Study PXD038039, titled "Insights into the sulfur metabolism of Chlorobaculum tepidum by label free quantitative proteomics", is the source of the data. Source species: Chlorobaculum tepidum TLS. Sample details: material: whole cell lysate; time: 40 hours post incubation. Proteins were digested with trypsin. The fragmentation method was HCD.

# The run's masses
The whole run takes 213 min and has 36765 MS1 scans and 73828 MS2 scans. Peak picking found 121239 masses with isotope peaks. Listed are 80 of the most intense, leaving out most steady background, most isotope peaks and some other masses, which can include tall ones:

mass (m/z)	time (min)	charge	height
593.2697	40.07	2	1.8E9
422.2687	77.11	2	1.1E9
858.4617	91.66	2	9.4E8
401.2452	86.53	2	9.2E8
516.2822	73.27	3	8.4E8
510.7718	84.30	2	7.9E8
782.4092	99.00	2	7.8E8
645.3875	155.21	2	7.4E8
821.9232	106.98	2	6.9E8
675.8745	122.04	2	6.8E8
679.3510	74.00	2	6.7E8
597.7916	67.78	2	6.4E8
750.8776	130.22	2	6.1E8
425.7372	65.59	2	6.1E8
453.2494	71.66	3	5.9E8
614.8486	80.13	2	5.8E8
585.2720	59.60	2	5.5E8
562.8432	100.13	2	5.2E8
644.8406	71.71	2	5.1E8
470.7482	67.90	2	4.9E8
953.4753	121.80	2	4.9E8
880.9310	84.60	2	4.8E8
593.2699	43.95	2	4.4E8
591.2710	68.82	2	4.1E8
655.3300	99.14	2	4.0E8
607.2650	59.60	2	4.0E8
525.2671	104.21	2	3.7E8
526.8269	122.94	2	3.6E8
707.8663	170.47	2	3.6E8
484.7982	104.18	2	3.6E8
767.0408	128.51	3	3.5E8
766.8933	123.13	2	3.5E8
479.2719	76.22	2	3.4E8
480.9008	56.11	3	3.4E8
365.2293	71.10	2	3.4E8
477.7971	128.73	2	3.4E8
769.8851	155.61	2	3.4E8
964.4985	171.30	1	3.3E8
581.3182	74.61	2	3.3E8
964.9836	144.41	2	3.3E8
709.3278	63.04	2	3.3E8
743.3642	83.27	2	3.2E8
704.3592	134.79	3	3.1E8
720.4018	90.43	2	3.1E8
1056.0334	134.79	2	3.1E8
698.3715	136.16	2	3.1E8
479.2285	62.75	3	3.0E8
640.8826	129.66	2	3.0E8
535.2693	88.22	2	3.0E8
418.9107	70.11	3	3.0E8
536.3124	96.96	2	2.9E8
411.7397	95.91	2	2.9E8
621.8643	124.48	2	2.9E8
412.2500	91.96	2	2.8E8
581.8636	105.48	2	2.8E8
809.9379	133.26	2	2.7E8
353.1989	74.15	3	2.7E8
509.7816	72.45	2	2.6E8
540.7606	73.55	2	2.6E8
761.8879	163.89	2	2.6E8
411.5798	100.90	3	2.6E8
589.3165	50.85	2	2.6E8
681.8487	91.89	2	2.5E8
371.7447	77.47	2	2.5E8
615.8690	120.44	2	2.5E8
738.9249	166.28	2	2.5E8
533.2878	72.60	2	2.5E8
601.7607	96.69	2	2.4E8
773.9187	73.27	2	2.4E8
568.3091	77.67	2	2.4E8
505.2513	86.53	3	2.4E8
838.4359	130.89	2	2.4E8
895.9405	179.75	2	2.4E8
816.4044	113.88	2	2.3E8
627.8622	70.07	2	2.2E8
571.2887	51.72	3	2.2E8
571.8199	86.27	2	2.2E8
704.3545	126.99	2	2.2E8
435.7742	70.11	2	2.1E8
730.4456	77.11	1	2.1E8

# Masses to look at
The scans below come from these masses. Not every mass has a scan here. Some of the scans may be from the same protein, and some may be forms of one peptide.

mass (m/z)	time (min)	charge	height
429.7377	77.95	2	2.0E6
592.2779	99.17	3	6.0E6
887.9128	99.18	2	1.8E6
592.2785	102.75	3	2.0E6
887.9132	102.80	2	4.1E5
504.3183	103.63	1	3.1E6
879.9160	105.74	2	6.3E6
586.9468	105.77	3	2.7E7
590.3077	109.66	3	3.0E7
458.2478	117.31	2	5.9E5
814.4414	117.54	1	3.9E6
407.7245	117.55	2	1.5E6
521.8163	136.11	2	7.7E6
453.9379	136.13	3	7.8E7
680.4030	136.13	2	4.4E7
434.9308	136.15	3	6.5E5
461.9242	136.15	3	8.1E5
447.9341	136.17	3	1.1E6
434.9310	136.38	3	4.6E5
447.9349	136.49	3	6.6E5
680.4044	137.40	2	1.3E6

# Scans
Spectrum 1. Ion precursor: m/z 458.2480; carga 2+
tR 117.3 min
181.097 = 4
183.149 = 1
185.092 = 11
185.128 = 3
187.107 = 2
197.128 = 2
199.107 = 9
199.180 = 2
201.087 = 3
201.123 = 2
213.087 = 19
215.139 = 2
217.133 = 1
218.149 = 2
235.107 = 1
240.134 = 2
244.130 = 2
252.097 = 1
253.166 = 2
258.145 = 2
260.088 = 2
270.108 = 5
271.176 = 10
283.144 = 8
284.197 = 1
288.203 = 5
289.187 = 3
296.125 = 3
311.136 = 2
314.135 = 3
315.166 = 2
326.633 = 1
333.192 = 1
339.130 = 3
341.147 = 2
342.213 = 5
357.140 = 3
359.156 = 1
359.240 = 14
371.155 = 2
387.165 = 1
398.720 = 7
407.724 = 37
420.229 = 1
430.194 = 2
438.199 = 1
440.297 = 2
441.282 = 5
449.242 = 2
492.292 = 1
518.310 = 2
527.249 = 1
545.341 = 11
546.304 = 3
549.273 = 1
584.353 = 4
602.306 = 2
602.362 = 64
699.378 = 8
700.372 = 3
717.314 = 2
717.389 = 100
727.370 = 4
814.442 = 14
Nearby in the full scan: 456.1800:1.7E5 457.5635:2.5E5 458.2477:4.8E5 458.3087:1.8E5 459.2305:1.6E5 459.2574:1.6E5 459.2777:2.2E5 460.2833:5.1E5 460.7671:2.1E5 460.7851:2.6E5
Assignments: 288.203 y2 +LR, 359.240 y3 +A, 545.341 y5 +SV, 602.362 y6 +G, 717.389 y7 +D, 814.442 y8 +P, 407.724 y8^2, 199.107 b2 +TP, 314.135 b3 +D, 371.155 b4 +G, 271.176 y2-17, 342.213 y3-17, 440.297 y4-18, 441.282 y4-17, 584.353 y6-18, 699.378 y7-18, 398.720 y8-18^2, 181.097 b2-18, 296.125 b3-18, 449.242 p-18^2, 185.092 int(PD-28), 185.128 int(AL), 187.107 int(SV), 213.087 int(PD), 240.134 int(SVA-18), 244.130 int(GSV), 258.145 int(SVA), 260.088 int(DGS), 270.108 int(PDG), 284.197 int(VAL), 315.166 int(GSVA), 357.140 int(PDGS), 359.156 int(DGSV), 527.249 int(PDGSVA)
Peptide candidates: {"TPDGSVALR": "99%"}

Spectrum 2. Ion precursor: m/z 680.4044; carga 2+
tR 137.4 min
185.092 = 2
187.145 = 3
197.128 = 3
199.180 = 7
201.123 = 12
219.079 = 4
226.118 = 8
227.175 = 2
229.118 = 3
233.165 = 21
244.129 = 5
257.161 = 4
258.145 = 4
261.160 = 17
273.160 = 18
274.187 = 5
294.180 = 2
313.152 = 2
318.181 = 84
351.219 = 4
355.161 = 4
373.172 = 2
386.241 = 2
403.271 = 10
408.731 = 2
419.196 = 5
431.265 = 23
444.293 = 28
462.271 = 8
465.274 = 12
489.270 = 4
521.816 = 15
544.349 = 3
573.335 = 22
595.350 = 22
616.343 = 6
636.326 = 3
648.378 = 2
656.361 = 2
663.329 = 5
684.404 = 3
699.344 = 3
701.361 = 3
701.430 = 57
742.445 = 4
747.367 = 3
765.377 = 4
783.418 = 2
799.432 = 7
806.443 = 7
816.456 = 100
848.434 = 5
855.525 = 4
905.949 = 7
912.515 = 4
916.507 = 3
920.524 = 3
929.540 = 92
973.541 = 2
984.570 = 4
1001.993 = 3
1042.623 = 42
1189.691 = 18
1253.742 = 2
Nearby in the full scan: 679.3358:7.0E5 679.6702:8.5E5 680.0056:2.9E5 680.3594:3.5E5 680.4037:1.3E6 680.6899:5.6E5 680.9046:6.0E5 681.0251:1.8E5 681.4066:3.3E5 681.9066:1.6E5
Assignments: 274.187 y2 +VR, 444.293 y4 +GI, 573.335 y5 +E, 701.430 y6 +K, 351.219 y6^2, 816.456 y7 +D, 408.731 y7^2, 929.540 y8 +I, 465.274 y8^2, 1042.623 y9 +L, 521.816 y9^2, 1189.691 y10 +F, 595.350 y10^2, 318.181 b3 +GLF, 431.265 b4 +L, 544.349 b5 +I, 916.507 b8 +DKE, 973.541 b9 +G, 257.161 y2-17, 684.404 y6-17, 799.432 y7-17, 912.515 y8-17, 403.271 a4, 199.180 int(LI-28), 201.123 int(ID-28), 227.175 int(LI), 229.118 int(ID), 233.165 int(LF-28), 244.129 int(DK), 258.145 int(KE), 261.160 int(LF), 355.161 int(DKE-18), 373.172 int(DKE), 489.270 int(FLID)
Peptide candidates: {"GLFLIDKEGIVR": "99%"}

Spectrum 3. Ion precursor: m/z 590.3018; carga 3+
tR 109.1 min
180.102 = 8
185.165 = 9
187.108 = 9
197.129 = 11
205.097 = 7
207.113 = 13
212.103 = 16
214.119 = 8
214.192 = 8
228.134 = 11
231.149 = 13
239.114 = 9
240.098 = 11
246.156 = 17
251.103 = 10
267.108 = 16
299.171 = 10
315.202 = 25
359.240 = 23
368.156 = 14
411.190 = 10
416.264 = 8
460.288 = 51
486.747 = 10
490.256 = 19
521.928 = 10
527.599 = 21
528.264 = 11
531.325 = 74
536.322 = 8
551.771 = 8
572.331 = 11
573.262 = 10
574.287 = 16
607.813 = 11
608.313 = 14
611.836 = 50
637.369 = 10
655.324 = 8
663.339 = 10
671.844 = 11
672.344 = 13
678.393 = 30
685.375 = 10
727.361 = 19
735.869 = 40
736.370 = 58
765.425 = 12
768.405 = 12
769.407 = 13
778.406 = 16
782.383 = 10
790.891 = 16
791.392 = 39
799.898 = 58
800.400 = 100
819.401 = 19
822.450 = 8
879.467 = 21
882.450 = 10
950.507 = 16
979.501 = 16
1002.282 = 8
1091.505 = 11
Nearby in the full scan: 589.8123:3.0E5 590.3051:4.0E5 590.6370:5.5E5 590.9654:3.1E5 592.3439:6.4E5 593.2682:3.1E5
Assignments: nothing assigned
Peptide candidates: no confident match
Seems to contain ions of: AEPNMTTIFR (2+, m/z 590.29): 536.322 y4, 637.369 y5, 768.405 y6, 882.450 y7, 979.501 y8

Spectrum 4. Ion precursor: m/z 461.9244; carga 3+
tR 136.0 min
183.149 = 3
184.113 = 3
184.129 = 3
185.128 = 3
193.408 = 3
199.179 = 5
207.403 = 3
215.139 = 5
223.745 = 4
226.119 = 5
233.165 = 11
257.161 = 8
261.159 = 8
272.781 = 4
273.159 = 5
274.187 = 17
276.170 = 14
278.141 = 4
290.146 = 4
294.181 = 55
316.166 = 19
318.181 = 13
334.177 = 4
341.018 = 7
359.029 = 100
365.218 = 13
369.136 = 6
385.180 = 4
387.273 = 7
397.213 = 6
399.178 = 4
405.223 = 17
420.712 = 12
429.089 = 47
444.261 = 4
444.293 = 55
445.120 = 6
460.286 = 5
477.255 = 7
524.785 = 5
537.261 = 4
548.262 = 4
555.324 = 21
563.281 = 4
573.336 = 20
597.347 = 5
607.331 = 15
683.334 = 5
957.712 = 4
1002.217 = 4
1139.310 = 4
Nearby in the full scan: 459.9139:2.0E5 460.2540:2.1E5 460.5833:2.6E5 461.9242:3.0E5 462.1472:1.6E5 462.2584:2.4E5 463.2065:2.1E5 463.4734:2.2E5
Relative to scan 2, the neutral mass is about 23.96 Da heavier. Shared peaks include that scan's b3, y2, y4 and y5. Moved by the same mass, divided by the ion's charge: that scan's y7^2 to 420.712, y8^2 to 477.255, y10^2 to 607.331.
Assignments: 274.187 y2 +VR, 387.273 y3 +I, 444.293 y4 +G, 573.336 y5 +E, 420.712 y7^2 +D(al)K, 477.255 y8^2 +I, 607.331 y10^2 +FL, 405.223 y10^3, 318.181 b3 +GLF, 683.334 b6 +LID(al), 257.161 y2-17, 555.324 y5-18, 524.785 y9-18^2, 397.213 b7-18^2
Peptide candidates: {"GLFLIDKEGIVR and an aluminium ion in place of three protons (+23.958 Da), position not fixed by the fragments": "90%"}

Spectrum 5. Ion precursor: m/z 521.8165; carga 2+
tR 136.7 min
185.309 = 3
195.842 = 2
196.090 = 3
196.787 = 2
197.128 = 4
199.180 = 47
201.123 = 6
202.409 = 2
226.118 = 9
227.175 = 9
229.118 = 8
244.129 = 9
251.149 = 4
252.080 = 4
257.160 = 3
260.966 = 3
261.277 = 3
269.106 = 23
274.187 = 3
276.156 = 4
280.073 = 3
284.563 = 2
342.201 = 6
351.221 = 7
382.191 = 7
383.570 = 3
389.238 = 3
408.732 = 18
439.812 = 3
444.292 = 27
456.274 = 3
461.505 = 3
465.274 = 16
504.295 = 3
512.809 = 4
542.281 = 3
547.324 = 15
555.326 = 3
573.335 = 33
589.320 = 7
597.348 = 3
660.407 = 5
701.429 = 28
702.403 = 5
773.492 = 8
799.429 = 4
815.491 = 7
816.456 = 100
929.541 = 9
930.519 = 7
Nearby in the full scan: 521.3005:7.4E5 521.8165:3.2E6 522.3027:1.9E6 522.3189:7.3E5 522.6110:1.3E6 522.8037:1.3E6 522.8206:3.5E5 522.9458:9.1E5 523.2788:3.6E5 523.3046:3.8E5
Relative to scan 2, the neutral mass is about 317.18 Da lighter. The peaks in common include scan 2's y4, y5, y6, y6^2, y7, y7^2, y8 and y8^2. Shifted by that mass: scan 2's b5 to 227.175 (b2 here).
Assignments: 274.187 y2 +VR, 444.292 y4 +GI, 573.335 y5 +E, 701.429 y6 +K, 351.221 y6^2, 816.456 y7 +D, 408.732 y7^2, 929.541 y8 +I, 465.274 y8^2, 227.175 b2 +LI, 342.201 b3 +D, 257.160 y2-17, 555.326 y5-18, 799.429 y7-17, 199.180 a2, 512.809 p-18^2, 201.123 int(ID-28), 229.118 int(ID), 244.129 int(DK)
Peptide candidates: {"LIDKEGIVR": "99%"}

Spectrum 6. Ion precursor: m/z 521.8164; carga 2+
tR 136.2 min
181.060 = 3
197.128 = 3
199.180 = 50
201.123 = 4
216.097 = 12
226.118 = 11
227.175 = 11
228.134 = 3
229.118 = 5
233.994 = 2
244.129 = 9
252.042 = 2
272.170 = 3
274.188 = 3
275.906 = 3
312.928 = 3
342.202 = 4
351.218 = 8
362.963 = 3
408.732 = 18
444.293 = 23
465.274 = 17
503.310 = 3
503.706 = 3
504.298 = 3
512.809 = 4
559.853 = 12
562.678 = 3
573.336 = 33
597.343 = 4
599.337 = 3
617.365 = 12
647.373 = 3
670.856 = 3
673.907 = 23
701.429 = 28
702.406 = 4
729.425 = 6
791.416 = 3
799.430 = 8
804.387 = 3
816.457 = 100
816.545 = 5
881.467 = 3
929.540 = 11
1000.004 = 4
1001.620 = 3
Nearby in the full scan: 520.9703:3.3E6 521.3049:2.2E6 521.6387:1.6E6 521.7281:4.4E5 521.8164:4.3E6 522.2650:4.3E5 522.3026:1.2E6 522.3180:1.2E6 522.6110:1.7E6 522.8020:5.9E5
Same precursor as scan 5. Recurring here: that scan's y4, y5, y6, y6^2, y7, y7^2, y8 and y8^2.
Assignments: 274.188 y2 +VR, 444.293 y4 +GI, 573.336 y5 +E, 701.429 y6 +K, 351.218 y6^2, 816.457 y7 +D, 408.732 y7^2, 929.540 y8 +I, 465.274 y8^2, 227.175 b2 +LI, 342.202 b3 +D, 599.337 b5 +KE, 799.430 y7-17, 199.180 a2, 512.809 p-18^2, 201.123 int(ID-28), 229.118 int(ID), 244.129 int(DK)
Peptide candidates: {"LIDKEGIVR": "99%"}

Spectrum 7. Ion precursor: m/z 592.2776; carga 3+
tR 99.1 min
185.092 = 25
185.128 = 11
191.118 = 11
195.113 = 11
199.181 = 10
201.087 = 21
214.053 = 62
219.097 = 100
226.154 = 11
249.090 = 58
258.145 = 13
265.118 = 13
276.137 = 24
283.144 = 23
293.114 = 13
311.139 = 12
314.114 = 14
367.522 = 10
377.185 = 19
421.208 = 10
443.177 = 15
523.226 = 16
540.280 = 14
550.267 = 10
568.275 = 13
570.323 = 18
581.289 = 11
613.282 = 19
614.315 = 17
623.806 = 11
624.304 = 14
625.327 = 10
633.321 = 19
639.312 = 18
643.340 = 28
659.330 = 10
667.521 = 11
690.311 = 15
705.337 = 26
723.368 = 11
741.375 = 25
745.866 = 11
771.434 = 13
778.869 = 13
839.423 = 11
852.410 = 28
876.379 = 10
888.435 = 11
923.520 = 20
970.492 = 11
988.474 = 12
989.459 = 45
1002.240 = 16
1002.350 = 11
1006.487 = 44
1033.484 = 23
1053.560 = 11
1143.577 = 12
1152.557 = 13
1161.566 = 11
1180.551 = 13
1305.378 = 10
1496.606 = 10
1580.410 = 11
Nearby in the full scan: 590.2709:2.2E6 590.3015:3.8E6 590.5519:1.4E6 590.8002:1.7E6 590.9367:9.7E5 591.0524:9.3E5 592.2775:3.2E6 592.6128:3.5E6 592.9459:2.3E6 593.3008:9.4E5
Assignments: 219.097 y2 +AE, 249.090 b2 +TM(ox), 377.185 b3 +K, 690.311 b6 +PTD, 876.379 b8 +EG, 989.459 b9 +L, 623.806 b11^2 +KE, 705.337 b12^2 +Y, 778.869 b13^2 +F, 201.087 y2-18, 185.092 b2-64, 1053.560 b10-64, 421.208 int(KEY), 443.177 int(PTDE), 568.275 int(KEYF), 613.282 int(PTDEGL), 624.304 b11^2 13C
Peptide candidates: {"TM(ox)KPTDEGLKEYFAE": "99%"}

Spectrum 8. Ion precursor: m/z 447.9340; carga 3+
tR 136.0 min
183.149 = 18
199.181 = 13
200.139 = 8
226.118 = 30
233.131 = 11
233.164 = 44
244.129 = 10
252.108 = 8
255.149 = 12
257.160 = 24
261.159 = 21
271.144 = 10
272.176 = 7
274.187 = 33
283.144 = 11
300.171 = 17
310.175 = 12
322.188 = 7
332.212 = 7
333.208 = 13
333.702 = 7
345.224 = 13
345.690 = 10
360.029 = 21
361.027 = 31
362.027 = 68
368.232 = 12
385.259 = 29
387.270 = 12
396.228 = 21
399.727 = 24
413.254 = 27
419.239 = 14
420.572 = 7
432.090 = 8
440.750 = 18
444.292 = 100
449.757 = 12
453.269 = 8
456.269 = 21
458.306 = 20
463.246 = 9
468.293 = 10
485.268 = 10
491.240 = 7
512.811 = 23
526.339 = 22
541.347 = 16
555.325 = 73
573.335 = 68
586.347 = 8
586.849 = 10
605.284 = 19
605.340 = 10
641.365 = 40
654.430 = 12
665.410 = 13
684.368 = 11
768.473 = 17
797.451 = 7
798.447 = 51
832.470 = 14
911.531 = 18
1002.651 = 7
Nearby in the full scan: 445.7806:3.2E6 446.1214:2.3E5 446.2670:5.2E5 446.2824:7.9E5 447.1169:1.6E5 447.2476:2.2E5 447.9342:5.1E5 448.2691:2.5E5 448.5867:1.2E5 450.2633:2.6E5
Compared with scan 2, the neutral mass is about 18.01 Da lighter. The peaks in common include that scan's y2, y4 and y5. Moved by the same mass, divided by the ion's charge: scan 2's y7 to 798.447, y7^2 to 399.727, y8 to 911.531, y8^2 to 456.269, y9^2 to 512.811.
Assignments: 274.187 y2 +VR, 387.270 y3 +I, 444.292 y4 +G, 573.335 y5 +E, 798.447 y7 +D(-h2o)K, 399.727 y7^2, 911.531 y8 +I, 456.269 y8^2, 512.811 y9^2 +L, 586.347 y10^2 +F, 641.365 b6, 449.757 b8^2 +KE, 257.160 y2-17, 555.325 y5-18, 300.171 b3-18, 413.254 b4-18, 526.339 b5-18, 440.750 b8-18^2, 226.118 int(D(-h2o)K), 233.164 int(LF-28), 261.159 int(LF), 586.849 y10^2 13C
Peptide candidates: {"GLFLID(-h2o)KEGIVR": "80%", "GLFLIDKE(-h2o)GIVR": "5%"}

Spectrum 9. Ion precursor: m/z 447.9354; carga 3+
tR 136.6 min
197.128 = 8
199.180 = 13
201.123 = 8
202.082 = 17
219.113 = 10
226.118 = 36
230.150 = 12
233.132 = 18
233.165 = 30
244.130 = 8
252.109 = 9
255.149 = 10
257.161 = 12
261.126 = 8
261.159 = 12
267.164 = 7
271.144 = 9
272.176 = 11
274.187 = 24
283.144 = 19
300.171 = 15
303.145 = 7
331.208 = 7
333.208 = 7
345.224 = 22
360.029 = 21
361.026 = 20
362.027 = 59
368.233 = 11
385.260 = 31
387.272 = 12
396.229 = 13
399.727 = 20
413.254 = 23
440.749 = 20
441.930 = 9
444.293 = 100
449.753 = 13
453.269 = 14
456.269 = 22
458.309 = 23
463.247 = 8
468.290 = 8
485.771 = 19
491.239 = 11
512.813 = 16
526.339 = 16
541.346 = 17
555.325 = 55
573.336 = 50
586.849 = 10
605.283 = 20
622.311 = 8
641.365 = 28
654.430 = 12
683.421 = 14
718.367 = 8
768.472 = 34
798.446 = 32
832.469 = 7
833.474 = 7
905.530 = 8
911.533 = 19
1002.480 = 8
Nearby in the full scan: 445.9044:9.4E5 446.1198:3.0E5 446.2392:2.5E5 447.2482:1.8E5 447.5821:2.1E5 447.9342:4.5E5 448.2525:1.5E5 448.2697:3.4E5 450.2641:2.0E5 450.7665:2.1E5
Compared with scan 2, this peptide measures about 18.01 Da lighter. Recurring here: that scan's y2, y4 and y5. Shifted by that mass, divided by the ion's charge: scan 2's y7 to 798.446, y7^2 to 399.727, y8 to 911.533, y8^2 to 456.269, y9^2 to 512.813.
Assignments: 274.187 y2 +VR, 387.272 y3 +I, 444.293 y4 +G, 573.336 y5 +E, 798.446 y7 +D(-h2o)K, 399.727 y7^2, 911.533 y8 +I, 456.269 y8^2, 512.813 y9^2 +L, 641.365 b6, 449.753 b8^2 +KE, 257.161 y2-17, 555.325 y5-18, 683.421 y6-18, 300.171 b3-18, 413.254 b4-18, 526.339 b5-18, 440.749 b8-18^2, 441.930 p-18^3, 226.118 int(D(-h2o)K), 233.165 int(LF-28), 261.159 int(LF)
Peptide candidates: {"GLFLID(-h2o)KEGIVR": "50%", "GLFLIDKE(-h2o)GIVR": "30%"}

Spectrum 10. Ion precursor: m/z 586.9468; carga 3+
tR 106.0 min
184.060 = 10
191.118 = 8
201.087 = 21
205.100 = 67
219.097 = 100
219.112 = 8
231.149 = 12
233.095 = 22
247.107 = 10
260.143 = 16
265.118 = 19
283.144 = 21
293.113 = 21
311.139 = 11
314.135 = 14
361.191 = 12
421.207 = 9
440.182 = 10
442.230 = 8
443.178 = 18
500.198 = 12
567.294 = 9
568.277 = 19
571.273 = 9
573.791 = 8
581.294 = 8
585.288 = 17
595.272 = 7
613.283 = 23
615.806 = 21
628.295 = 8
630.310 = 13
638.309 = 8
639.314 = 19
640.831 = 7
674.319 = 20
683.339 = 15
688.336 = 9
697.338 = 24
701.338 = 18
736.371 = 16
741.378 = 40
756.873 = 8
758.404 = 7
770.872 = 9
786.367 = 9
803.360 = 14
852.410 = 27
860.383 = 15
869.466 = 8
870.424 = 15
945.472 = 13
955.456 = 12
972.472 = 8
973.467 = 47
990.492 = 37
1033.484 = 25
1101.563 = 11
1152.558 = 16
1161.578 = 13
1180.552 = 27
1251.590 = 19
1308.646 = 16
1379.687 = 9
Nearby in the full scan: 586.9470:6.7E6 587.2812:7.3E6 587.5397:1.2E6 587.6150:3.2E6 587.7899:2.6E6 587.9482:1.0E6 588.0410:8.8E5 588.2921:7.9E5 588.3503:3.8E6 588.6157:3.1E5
Relative to scan 7, the neutral mass is about 15.99 Da lighter. The peaks in common include that scan's y2. Moved by the same mass: that scan's b2 to 233.095, b3 to 361.191, b6 to 674.319, b8 to 860.383, b9 to 973.467.
Assignments: 219.097 y2 +AE, 786.367 y6, 233.095 b2 +TM, 361.191 b3 +K, 674.319 b6 +PTD, 803.360 b7 +E, 860.383 b8 +G, 973.467 b9 +L, 1101.563 b10 +K, 615.806 b11^2 +E, 697.338 b12^2 +Y, 770.872 b13^2 +F, 201.087 y2-18, 955.456 b9-18, 688.336 b12-18^2, 205.100 a2, 945.472 a9, 314.135 int(PTD), 421.207 int(KEY), 440.182 int(EYF), 442.230 int(KPTD), 443.178 int(PTDE), 500.198 int(PTDEG), 568.277 int(KEYF), 613.283 int(PTDEGL)
Peptide candidates: {"TMKPTDEGLKEYFAE": "99%"}

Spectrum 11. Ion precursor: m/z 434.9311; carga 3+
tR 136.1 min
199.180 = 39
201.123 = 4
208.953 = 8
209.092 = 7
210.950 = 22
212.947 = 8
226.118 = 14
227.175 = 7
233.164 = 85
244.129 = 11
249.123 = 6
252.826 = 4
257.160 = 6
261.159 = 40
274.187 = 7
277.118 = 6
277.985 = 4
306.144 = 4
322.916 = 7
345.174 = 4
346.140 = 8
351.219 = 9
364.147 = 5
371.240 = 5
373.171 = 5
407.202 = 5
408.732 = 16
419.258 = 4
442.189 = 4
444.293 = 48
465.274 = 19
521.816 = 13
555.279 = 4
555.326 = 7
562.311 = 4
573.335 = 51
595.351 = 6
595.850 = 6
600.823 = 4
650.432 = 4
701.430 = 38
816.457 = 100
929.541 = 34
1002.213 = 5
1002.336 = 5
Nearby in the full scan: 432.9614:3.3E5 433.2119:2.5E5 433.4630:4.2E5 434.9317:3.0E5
Compared with scan 2, this peptide measures about 57.02 Da lighter. Shared peaks include that scan's y6, y6^2, y7, y7^2, y8, y8^2, y9^2 and y10^2. Moved by the same mass: scan 2's b3 to 261.159 (b2 here).
Assignments: 274.187 y2 +VR, 444.293 y4 +GI, 573.335 y5 +E, 701.430 y6 +K, 351.219 y6^2, 816.457 y7 +D, 408.732 y7^2, 929.541 y8 +I, 465.274 y8^2, 521.816 y9^2 +L, 595.351 y10^2 +F, 261.159 b2 +LF, 257.160 y2-17, 555.326 y5-18, 233.164 a2, 199.180 int(LI-28), 227.175 int(LI), 244.129 int(DK), 373.171 int(DKE), 595.850 y10^2 13C
Peptide candidates: {"LFLIDKEGIVR": "99%"}

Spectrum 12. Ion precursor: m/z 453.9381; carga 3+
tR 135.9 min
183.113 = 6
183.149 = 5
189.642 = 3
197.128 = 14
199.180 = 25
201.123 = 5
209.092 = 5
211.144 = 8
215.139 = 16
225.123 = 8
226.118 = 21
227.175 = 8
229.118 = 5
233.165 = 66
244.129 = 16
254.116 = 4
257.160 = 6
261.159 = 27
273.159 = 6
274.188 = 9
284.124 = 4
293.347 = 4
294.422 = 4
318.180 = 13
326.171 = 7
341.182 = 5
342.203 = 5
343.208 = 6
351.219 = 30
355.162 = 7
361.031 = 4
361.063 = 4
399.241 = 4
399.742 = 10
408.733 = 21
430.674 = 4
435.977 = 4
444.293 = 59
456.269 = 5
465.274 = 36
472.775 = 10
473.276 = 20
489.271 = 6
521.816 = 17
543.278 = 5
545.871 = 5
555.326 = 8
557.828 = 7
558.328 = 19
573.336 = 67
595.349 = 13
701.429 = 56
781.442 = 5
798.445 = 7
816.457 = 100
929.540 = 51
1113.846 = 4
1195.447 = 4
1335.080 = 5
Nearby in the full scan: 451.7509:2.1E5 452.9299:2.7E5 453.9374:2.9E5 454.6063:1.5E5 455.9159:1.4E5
The same neutral mass as scan 2, at another charge, but 2 min earlier. Recurring here: scan 2's y6, y6^2, y7, y7^2, y8, y8^2, y9^2 and y10^2.
Assignments: 274.188 y2 +VR, 444.293 y4 +GI, 573.336 y5 +E, 701.429 y6 +K, 351.219 y6^2, 816.457 y7 +D, 408.733 y7^2, 929.540 y8 +I, 465.274 y8^2, 521.816 y9^2 +L, 595.349 y10^2 +F, 318.180 b3 +GLF, 257.160 y2-17, 555.326 y5-18, 798.445 y7-18, 456.269 y8-18^2, 199.180 int(LI-28), 201.123 int(ID-28), 227.175 int(LI), 229.118 int(ID), 233.165 int(LF-28), 244.129 int(DK), 261.159 int(LF), 342.203 int(LID), 489.271 int(FLID)
Peptide candidates: {"GLFLIDKEGIVR": "99%"}

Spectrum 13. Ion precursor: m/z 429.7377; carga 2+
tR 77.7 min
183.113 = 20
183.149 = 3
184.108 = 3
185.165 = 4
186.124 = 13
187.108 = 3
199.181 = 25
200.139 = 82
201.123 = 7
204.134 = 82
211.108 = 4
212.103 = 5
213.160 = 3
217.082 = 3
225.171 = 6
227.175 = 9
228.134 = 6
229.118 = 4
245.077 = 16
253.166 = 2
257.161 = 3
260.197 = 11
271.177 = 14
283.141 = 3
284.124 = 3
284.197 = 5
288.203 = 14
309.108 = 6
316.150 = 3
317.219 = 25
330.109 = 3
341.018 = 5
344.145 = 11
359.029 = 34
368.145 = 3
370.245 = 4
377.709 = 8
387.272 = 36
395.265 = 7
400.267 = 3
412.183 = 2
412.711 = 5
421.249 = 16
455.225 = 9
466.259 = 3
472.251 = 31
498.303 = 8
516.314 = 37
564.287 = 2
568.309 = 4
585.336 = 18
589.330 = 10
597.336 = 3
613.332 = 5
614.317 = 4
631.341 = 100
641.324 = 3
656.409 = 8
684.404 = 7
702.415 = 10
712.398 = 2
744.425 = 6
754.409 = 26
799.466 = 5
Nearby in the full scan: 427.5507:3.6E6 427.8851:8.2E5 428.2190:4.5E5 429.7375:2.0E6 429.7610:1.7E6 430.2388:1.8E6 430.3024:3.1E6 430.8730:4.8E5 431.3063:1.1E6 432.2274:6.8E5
Assignments: 288.203 y2 +LR, 387.272 y3 +V, 516.314 y4 +E, 631.341 y5 +D, 744.425 y6 +I, 228.134 b2 +NI, 271.177 y2-17, 370.245 y3-17, 498.303 y4-18, 613.332 y5-18, 614.317 y5-17, 211.108 b2-17, 200.139 a2, 344.145 int(DEV)
Peptide candidates: {"NIDEVLR": "99%"}

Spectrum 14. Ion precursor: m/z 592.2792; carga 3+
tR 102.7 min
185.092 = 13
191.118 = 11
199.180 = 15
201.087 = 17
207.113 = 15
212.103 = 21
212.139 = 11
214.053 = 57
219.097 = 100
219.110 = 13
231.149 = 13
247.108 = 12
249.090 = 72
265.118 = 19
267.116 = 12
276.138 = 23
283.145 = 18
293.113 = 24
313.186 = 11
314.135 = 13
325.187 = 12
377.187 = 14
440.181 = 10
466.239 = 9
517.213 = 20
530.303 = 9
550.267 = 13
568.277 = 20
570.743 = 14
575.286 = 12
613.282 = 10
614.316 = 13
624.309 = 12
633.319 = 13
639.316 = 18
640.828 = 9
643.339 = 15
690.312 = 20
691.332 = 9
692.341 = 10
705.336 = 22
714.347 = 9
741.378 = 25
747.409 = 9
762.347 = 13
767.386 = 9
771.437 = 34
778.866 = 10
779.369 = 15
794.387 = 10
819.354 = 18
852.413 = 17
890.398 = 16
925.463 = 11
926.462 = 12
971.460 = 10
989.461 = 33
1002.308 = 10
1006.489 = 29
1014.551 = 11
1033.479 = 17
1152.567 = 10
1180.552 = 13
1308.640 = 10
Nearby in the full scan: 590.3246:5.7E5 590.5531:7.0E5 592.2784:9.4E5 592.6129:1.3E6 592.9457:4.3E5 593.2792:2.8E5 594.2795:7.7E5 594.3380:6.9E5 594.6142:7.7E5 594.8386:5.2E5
The same precursor as scan 7, but 4 min later. Shared peaks include scan 7's b2, b3, b6, b9, b12^2, b13^2 and y2.
Assignments: 219.097 y2 +AE, 249.090 b2 +TM(ox), 377.187 b3 +K, 575.286 b5 +PT, 690.312 b6 +D, 819.354 b7 +E, 989.461 b9 +GL, 705.336 b12^2 +KEY, 778.866 b13^2 +F, 201.087 y2-18, 185.092 b2-64, 313.186 b3-64, 925.463 b9-64, 314.135 int(PTD), 440.181 int(EYF), 568.277 int(KEYF), 613.282 int(PTDEGL), 779.369 b13^2 13C, 926.462 b9-64 13C
Peptide candidates: {"TM(ox)KPTDEGLKEYFAE": "99%"}

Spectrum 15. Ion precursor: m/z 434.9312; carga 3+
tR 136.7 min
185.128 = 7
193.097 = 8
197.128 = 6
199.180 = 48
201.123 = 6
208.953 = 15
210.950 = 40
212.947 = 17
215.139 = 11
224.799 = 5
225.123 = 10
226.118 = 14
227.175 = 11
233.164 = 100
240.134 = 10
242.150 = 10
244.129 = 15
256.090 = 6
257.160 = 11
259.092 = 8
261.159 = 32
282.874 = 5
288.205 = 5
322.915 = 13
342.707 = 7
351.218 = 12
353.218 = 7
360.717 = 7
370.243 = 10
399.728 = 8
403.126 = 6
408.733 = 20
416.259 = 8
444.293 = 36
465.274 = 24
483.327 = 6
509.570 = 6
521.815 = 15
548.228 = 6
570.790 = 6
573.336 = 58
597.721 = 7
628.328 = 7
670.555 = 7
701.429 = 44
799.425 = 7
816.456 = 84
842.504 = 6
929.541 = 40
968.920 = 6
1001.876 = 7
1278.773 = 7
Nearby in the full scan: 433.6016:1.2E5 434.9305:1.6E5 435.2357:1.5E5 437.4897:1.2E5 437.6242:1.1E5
The same precursor as scan 11. Shared peaks include that scan's y5, y6, y6^2, y7, y7^2, y8, y8^2 and y9^2.
Assignments: 444.293 y4, 573.336 y5 +E, 701.429 y6 +K, 351.218 y6^2, 816.456 y7 +D, 408.733 y7^2, 929.541 y8 +I, 465.274 y8^2, 521.815 y9^2 +L, 261.159 b2 +LF, 257.160 y2-17, 370.243 y3-17, 342.707 y6-17^2, 799.425 y7-17, 399.728 y7-18^2, 233.164 a2, 199.180 int(LI-28), 227.175 int(LI), 244.129 int(DK)
Peptide candidates: {"LFLIDKEGIVR": "99%"}

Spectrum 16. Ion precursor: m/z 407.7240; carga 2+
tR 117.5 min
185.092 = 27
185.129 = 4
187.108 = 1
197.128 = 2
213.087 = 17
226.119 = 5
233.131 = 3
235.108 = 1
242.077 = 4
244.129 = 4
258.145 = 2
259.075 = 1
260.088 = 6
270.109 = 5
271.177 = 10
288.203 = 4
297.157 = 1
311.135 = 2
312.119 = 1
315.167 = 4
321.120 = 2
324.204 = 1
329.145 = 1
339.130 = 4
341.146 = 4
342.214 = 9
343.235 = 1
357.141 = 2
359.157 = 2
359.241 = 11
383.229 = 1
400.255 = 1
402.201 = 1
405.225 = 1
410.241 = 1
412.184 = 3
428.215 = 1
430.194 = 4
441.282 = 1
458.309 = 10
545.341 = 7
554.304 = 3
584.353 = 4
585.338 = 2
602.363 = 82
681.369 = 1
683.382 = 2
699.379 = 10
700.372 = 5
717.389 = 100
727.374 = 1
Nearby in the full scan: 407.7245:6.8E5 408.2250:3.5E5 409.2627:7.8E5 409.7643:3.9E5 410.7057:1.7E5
Against scan 1, the neutral mass is about 101.05 Da lighter. The peaks in common include scan 1's y2, y3, y5, y6 and y7. Moved by the same mass: scan 1's b3 to 213.087 (b2 here), b4 to 270.109 (b3 here).
Assignments: 288.203 y2 +LR, 359.241 y3 +A, 458.309 y4 +V, 545.341 y5 +S, 602.363 y6 +G, 717.389 y7 +D, 213.087 b2 +PD, 270.109 b3 +G, 357.141 b4 +S, 271.177 y2-17, 342.214 y3-17, 441.282 y4-17, 584.353 y6-18, 585.338 y6-17, 699.379 y7-18, 339.130 b4-18, 185.092 a2, 329.145 a4, 185.129 int(AL), 187.108 int(SV), 226.119 int(GSV-18), 242.077 int(DGS-18), 244.129 int(GSV), 258.145 int(SVA), 260.088 int(DGS), 315.167 int(GSVA), 359.157 int(DGSV)
Peptide candidates: {"PDGSVALR": "99%"}

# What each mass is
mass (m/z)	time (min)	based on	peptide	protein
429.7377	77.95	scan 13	NIDEVLR	Thioredoxin peroxidase (Q8KCD0)
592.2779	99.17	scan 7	TM(ox)KPTDEGLKEYFAE	Thioredoxin peroxidase (Q8KCD0)
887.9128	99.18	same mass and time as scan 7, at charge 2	TM(ox)KPTDEGLKEYFAE	Thioredoxin peroxidase (Q8KCD0)
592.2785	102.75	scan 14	TM(ox)KPTDEGLKEYFAE	Thioredoxin peroxidase (Q8KCD0)
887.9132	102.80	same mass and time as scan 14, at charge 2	TM(ox)KPTDEGLKEYFAE	Thioredoxin peroxidase (Q8KCD0)
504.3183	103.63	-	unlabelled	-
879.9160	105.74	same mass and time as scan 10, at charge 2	TMKPTDEGLKEYFAE	Thioredoxin peroxidase (Q8KCD0)
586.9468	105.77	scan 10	TMKPTDEGLKEYFAE	Thioredoxin peroxidase (Q8KCD0)
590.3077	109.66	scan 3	unlabelled	-
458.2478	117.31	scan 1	TPDGSVALR	Thioredoxin peroxidase (Q8KCD0)
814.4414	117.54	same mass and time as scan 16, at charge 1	PDGSVALR	Thioredoxin peroxidase (Q8KCD0)
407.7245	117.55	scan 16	PDGSVALR	Thioredoxin peroxidase (Q8KCD0)
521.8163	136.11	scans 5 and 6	LIDKEGIVR	Thioredoxin peroxidase (Q8KCD0)
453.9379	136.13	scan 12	GLFLIDKEGIVR	Thioredoxin peroxidase (Q8KCD0)
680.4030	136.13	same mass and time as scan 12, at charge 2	GLFLIDKEGIVR	Thioredoxin peroxidase (Q8KCD0)
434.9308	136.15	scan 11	LFLIDKEGIVR	Thioredoxin peroxidase (Q8KCD0)
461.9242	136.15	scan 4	GLFLIDKEGIVR with an aluminium ion in place of three protons (+23.958 Da) (unlocalised)	Thioredoxin peroxidase (Q8KCD0)
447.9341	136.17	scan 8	GLFLID(-h2o)KEGIVR (site uncertain)	Thioredoxin peroxidase (Q8KCD0)
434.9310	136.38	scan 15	LFLIDKEGIVR	Thioredoxin peroxidase (Q8KCD0)
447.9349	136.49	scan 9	GLFLID(-h2o)KEGIVR (site uncertain)	Thioredoxin peroxidase (Q8KCD0)
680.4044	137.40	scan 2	GLFLIDKEGIVR	Thioredoxin peroxidase (Q8KCD0)

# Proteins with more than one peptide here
- Scans 1, 2, 4, 5, 6, 7, 8, 9, 10, 11, 12, 13, 14, 15 and 16: 7 peptides of Thioredoxin peroxidase (CT1492, Q8KCD0). These scans cover residues 118-138, 150-156 and 181-195 of its 195 residues.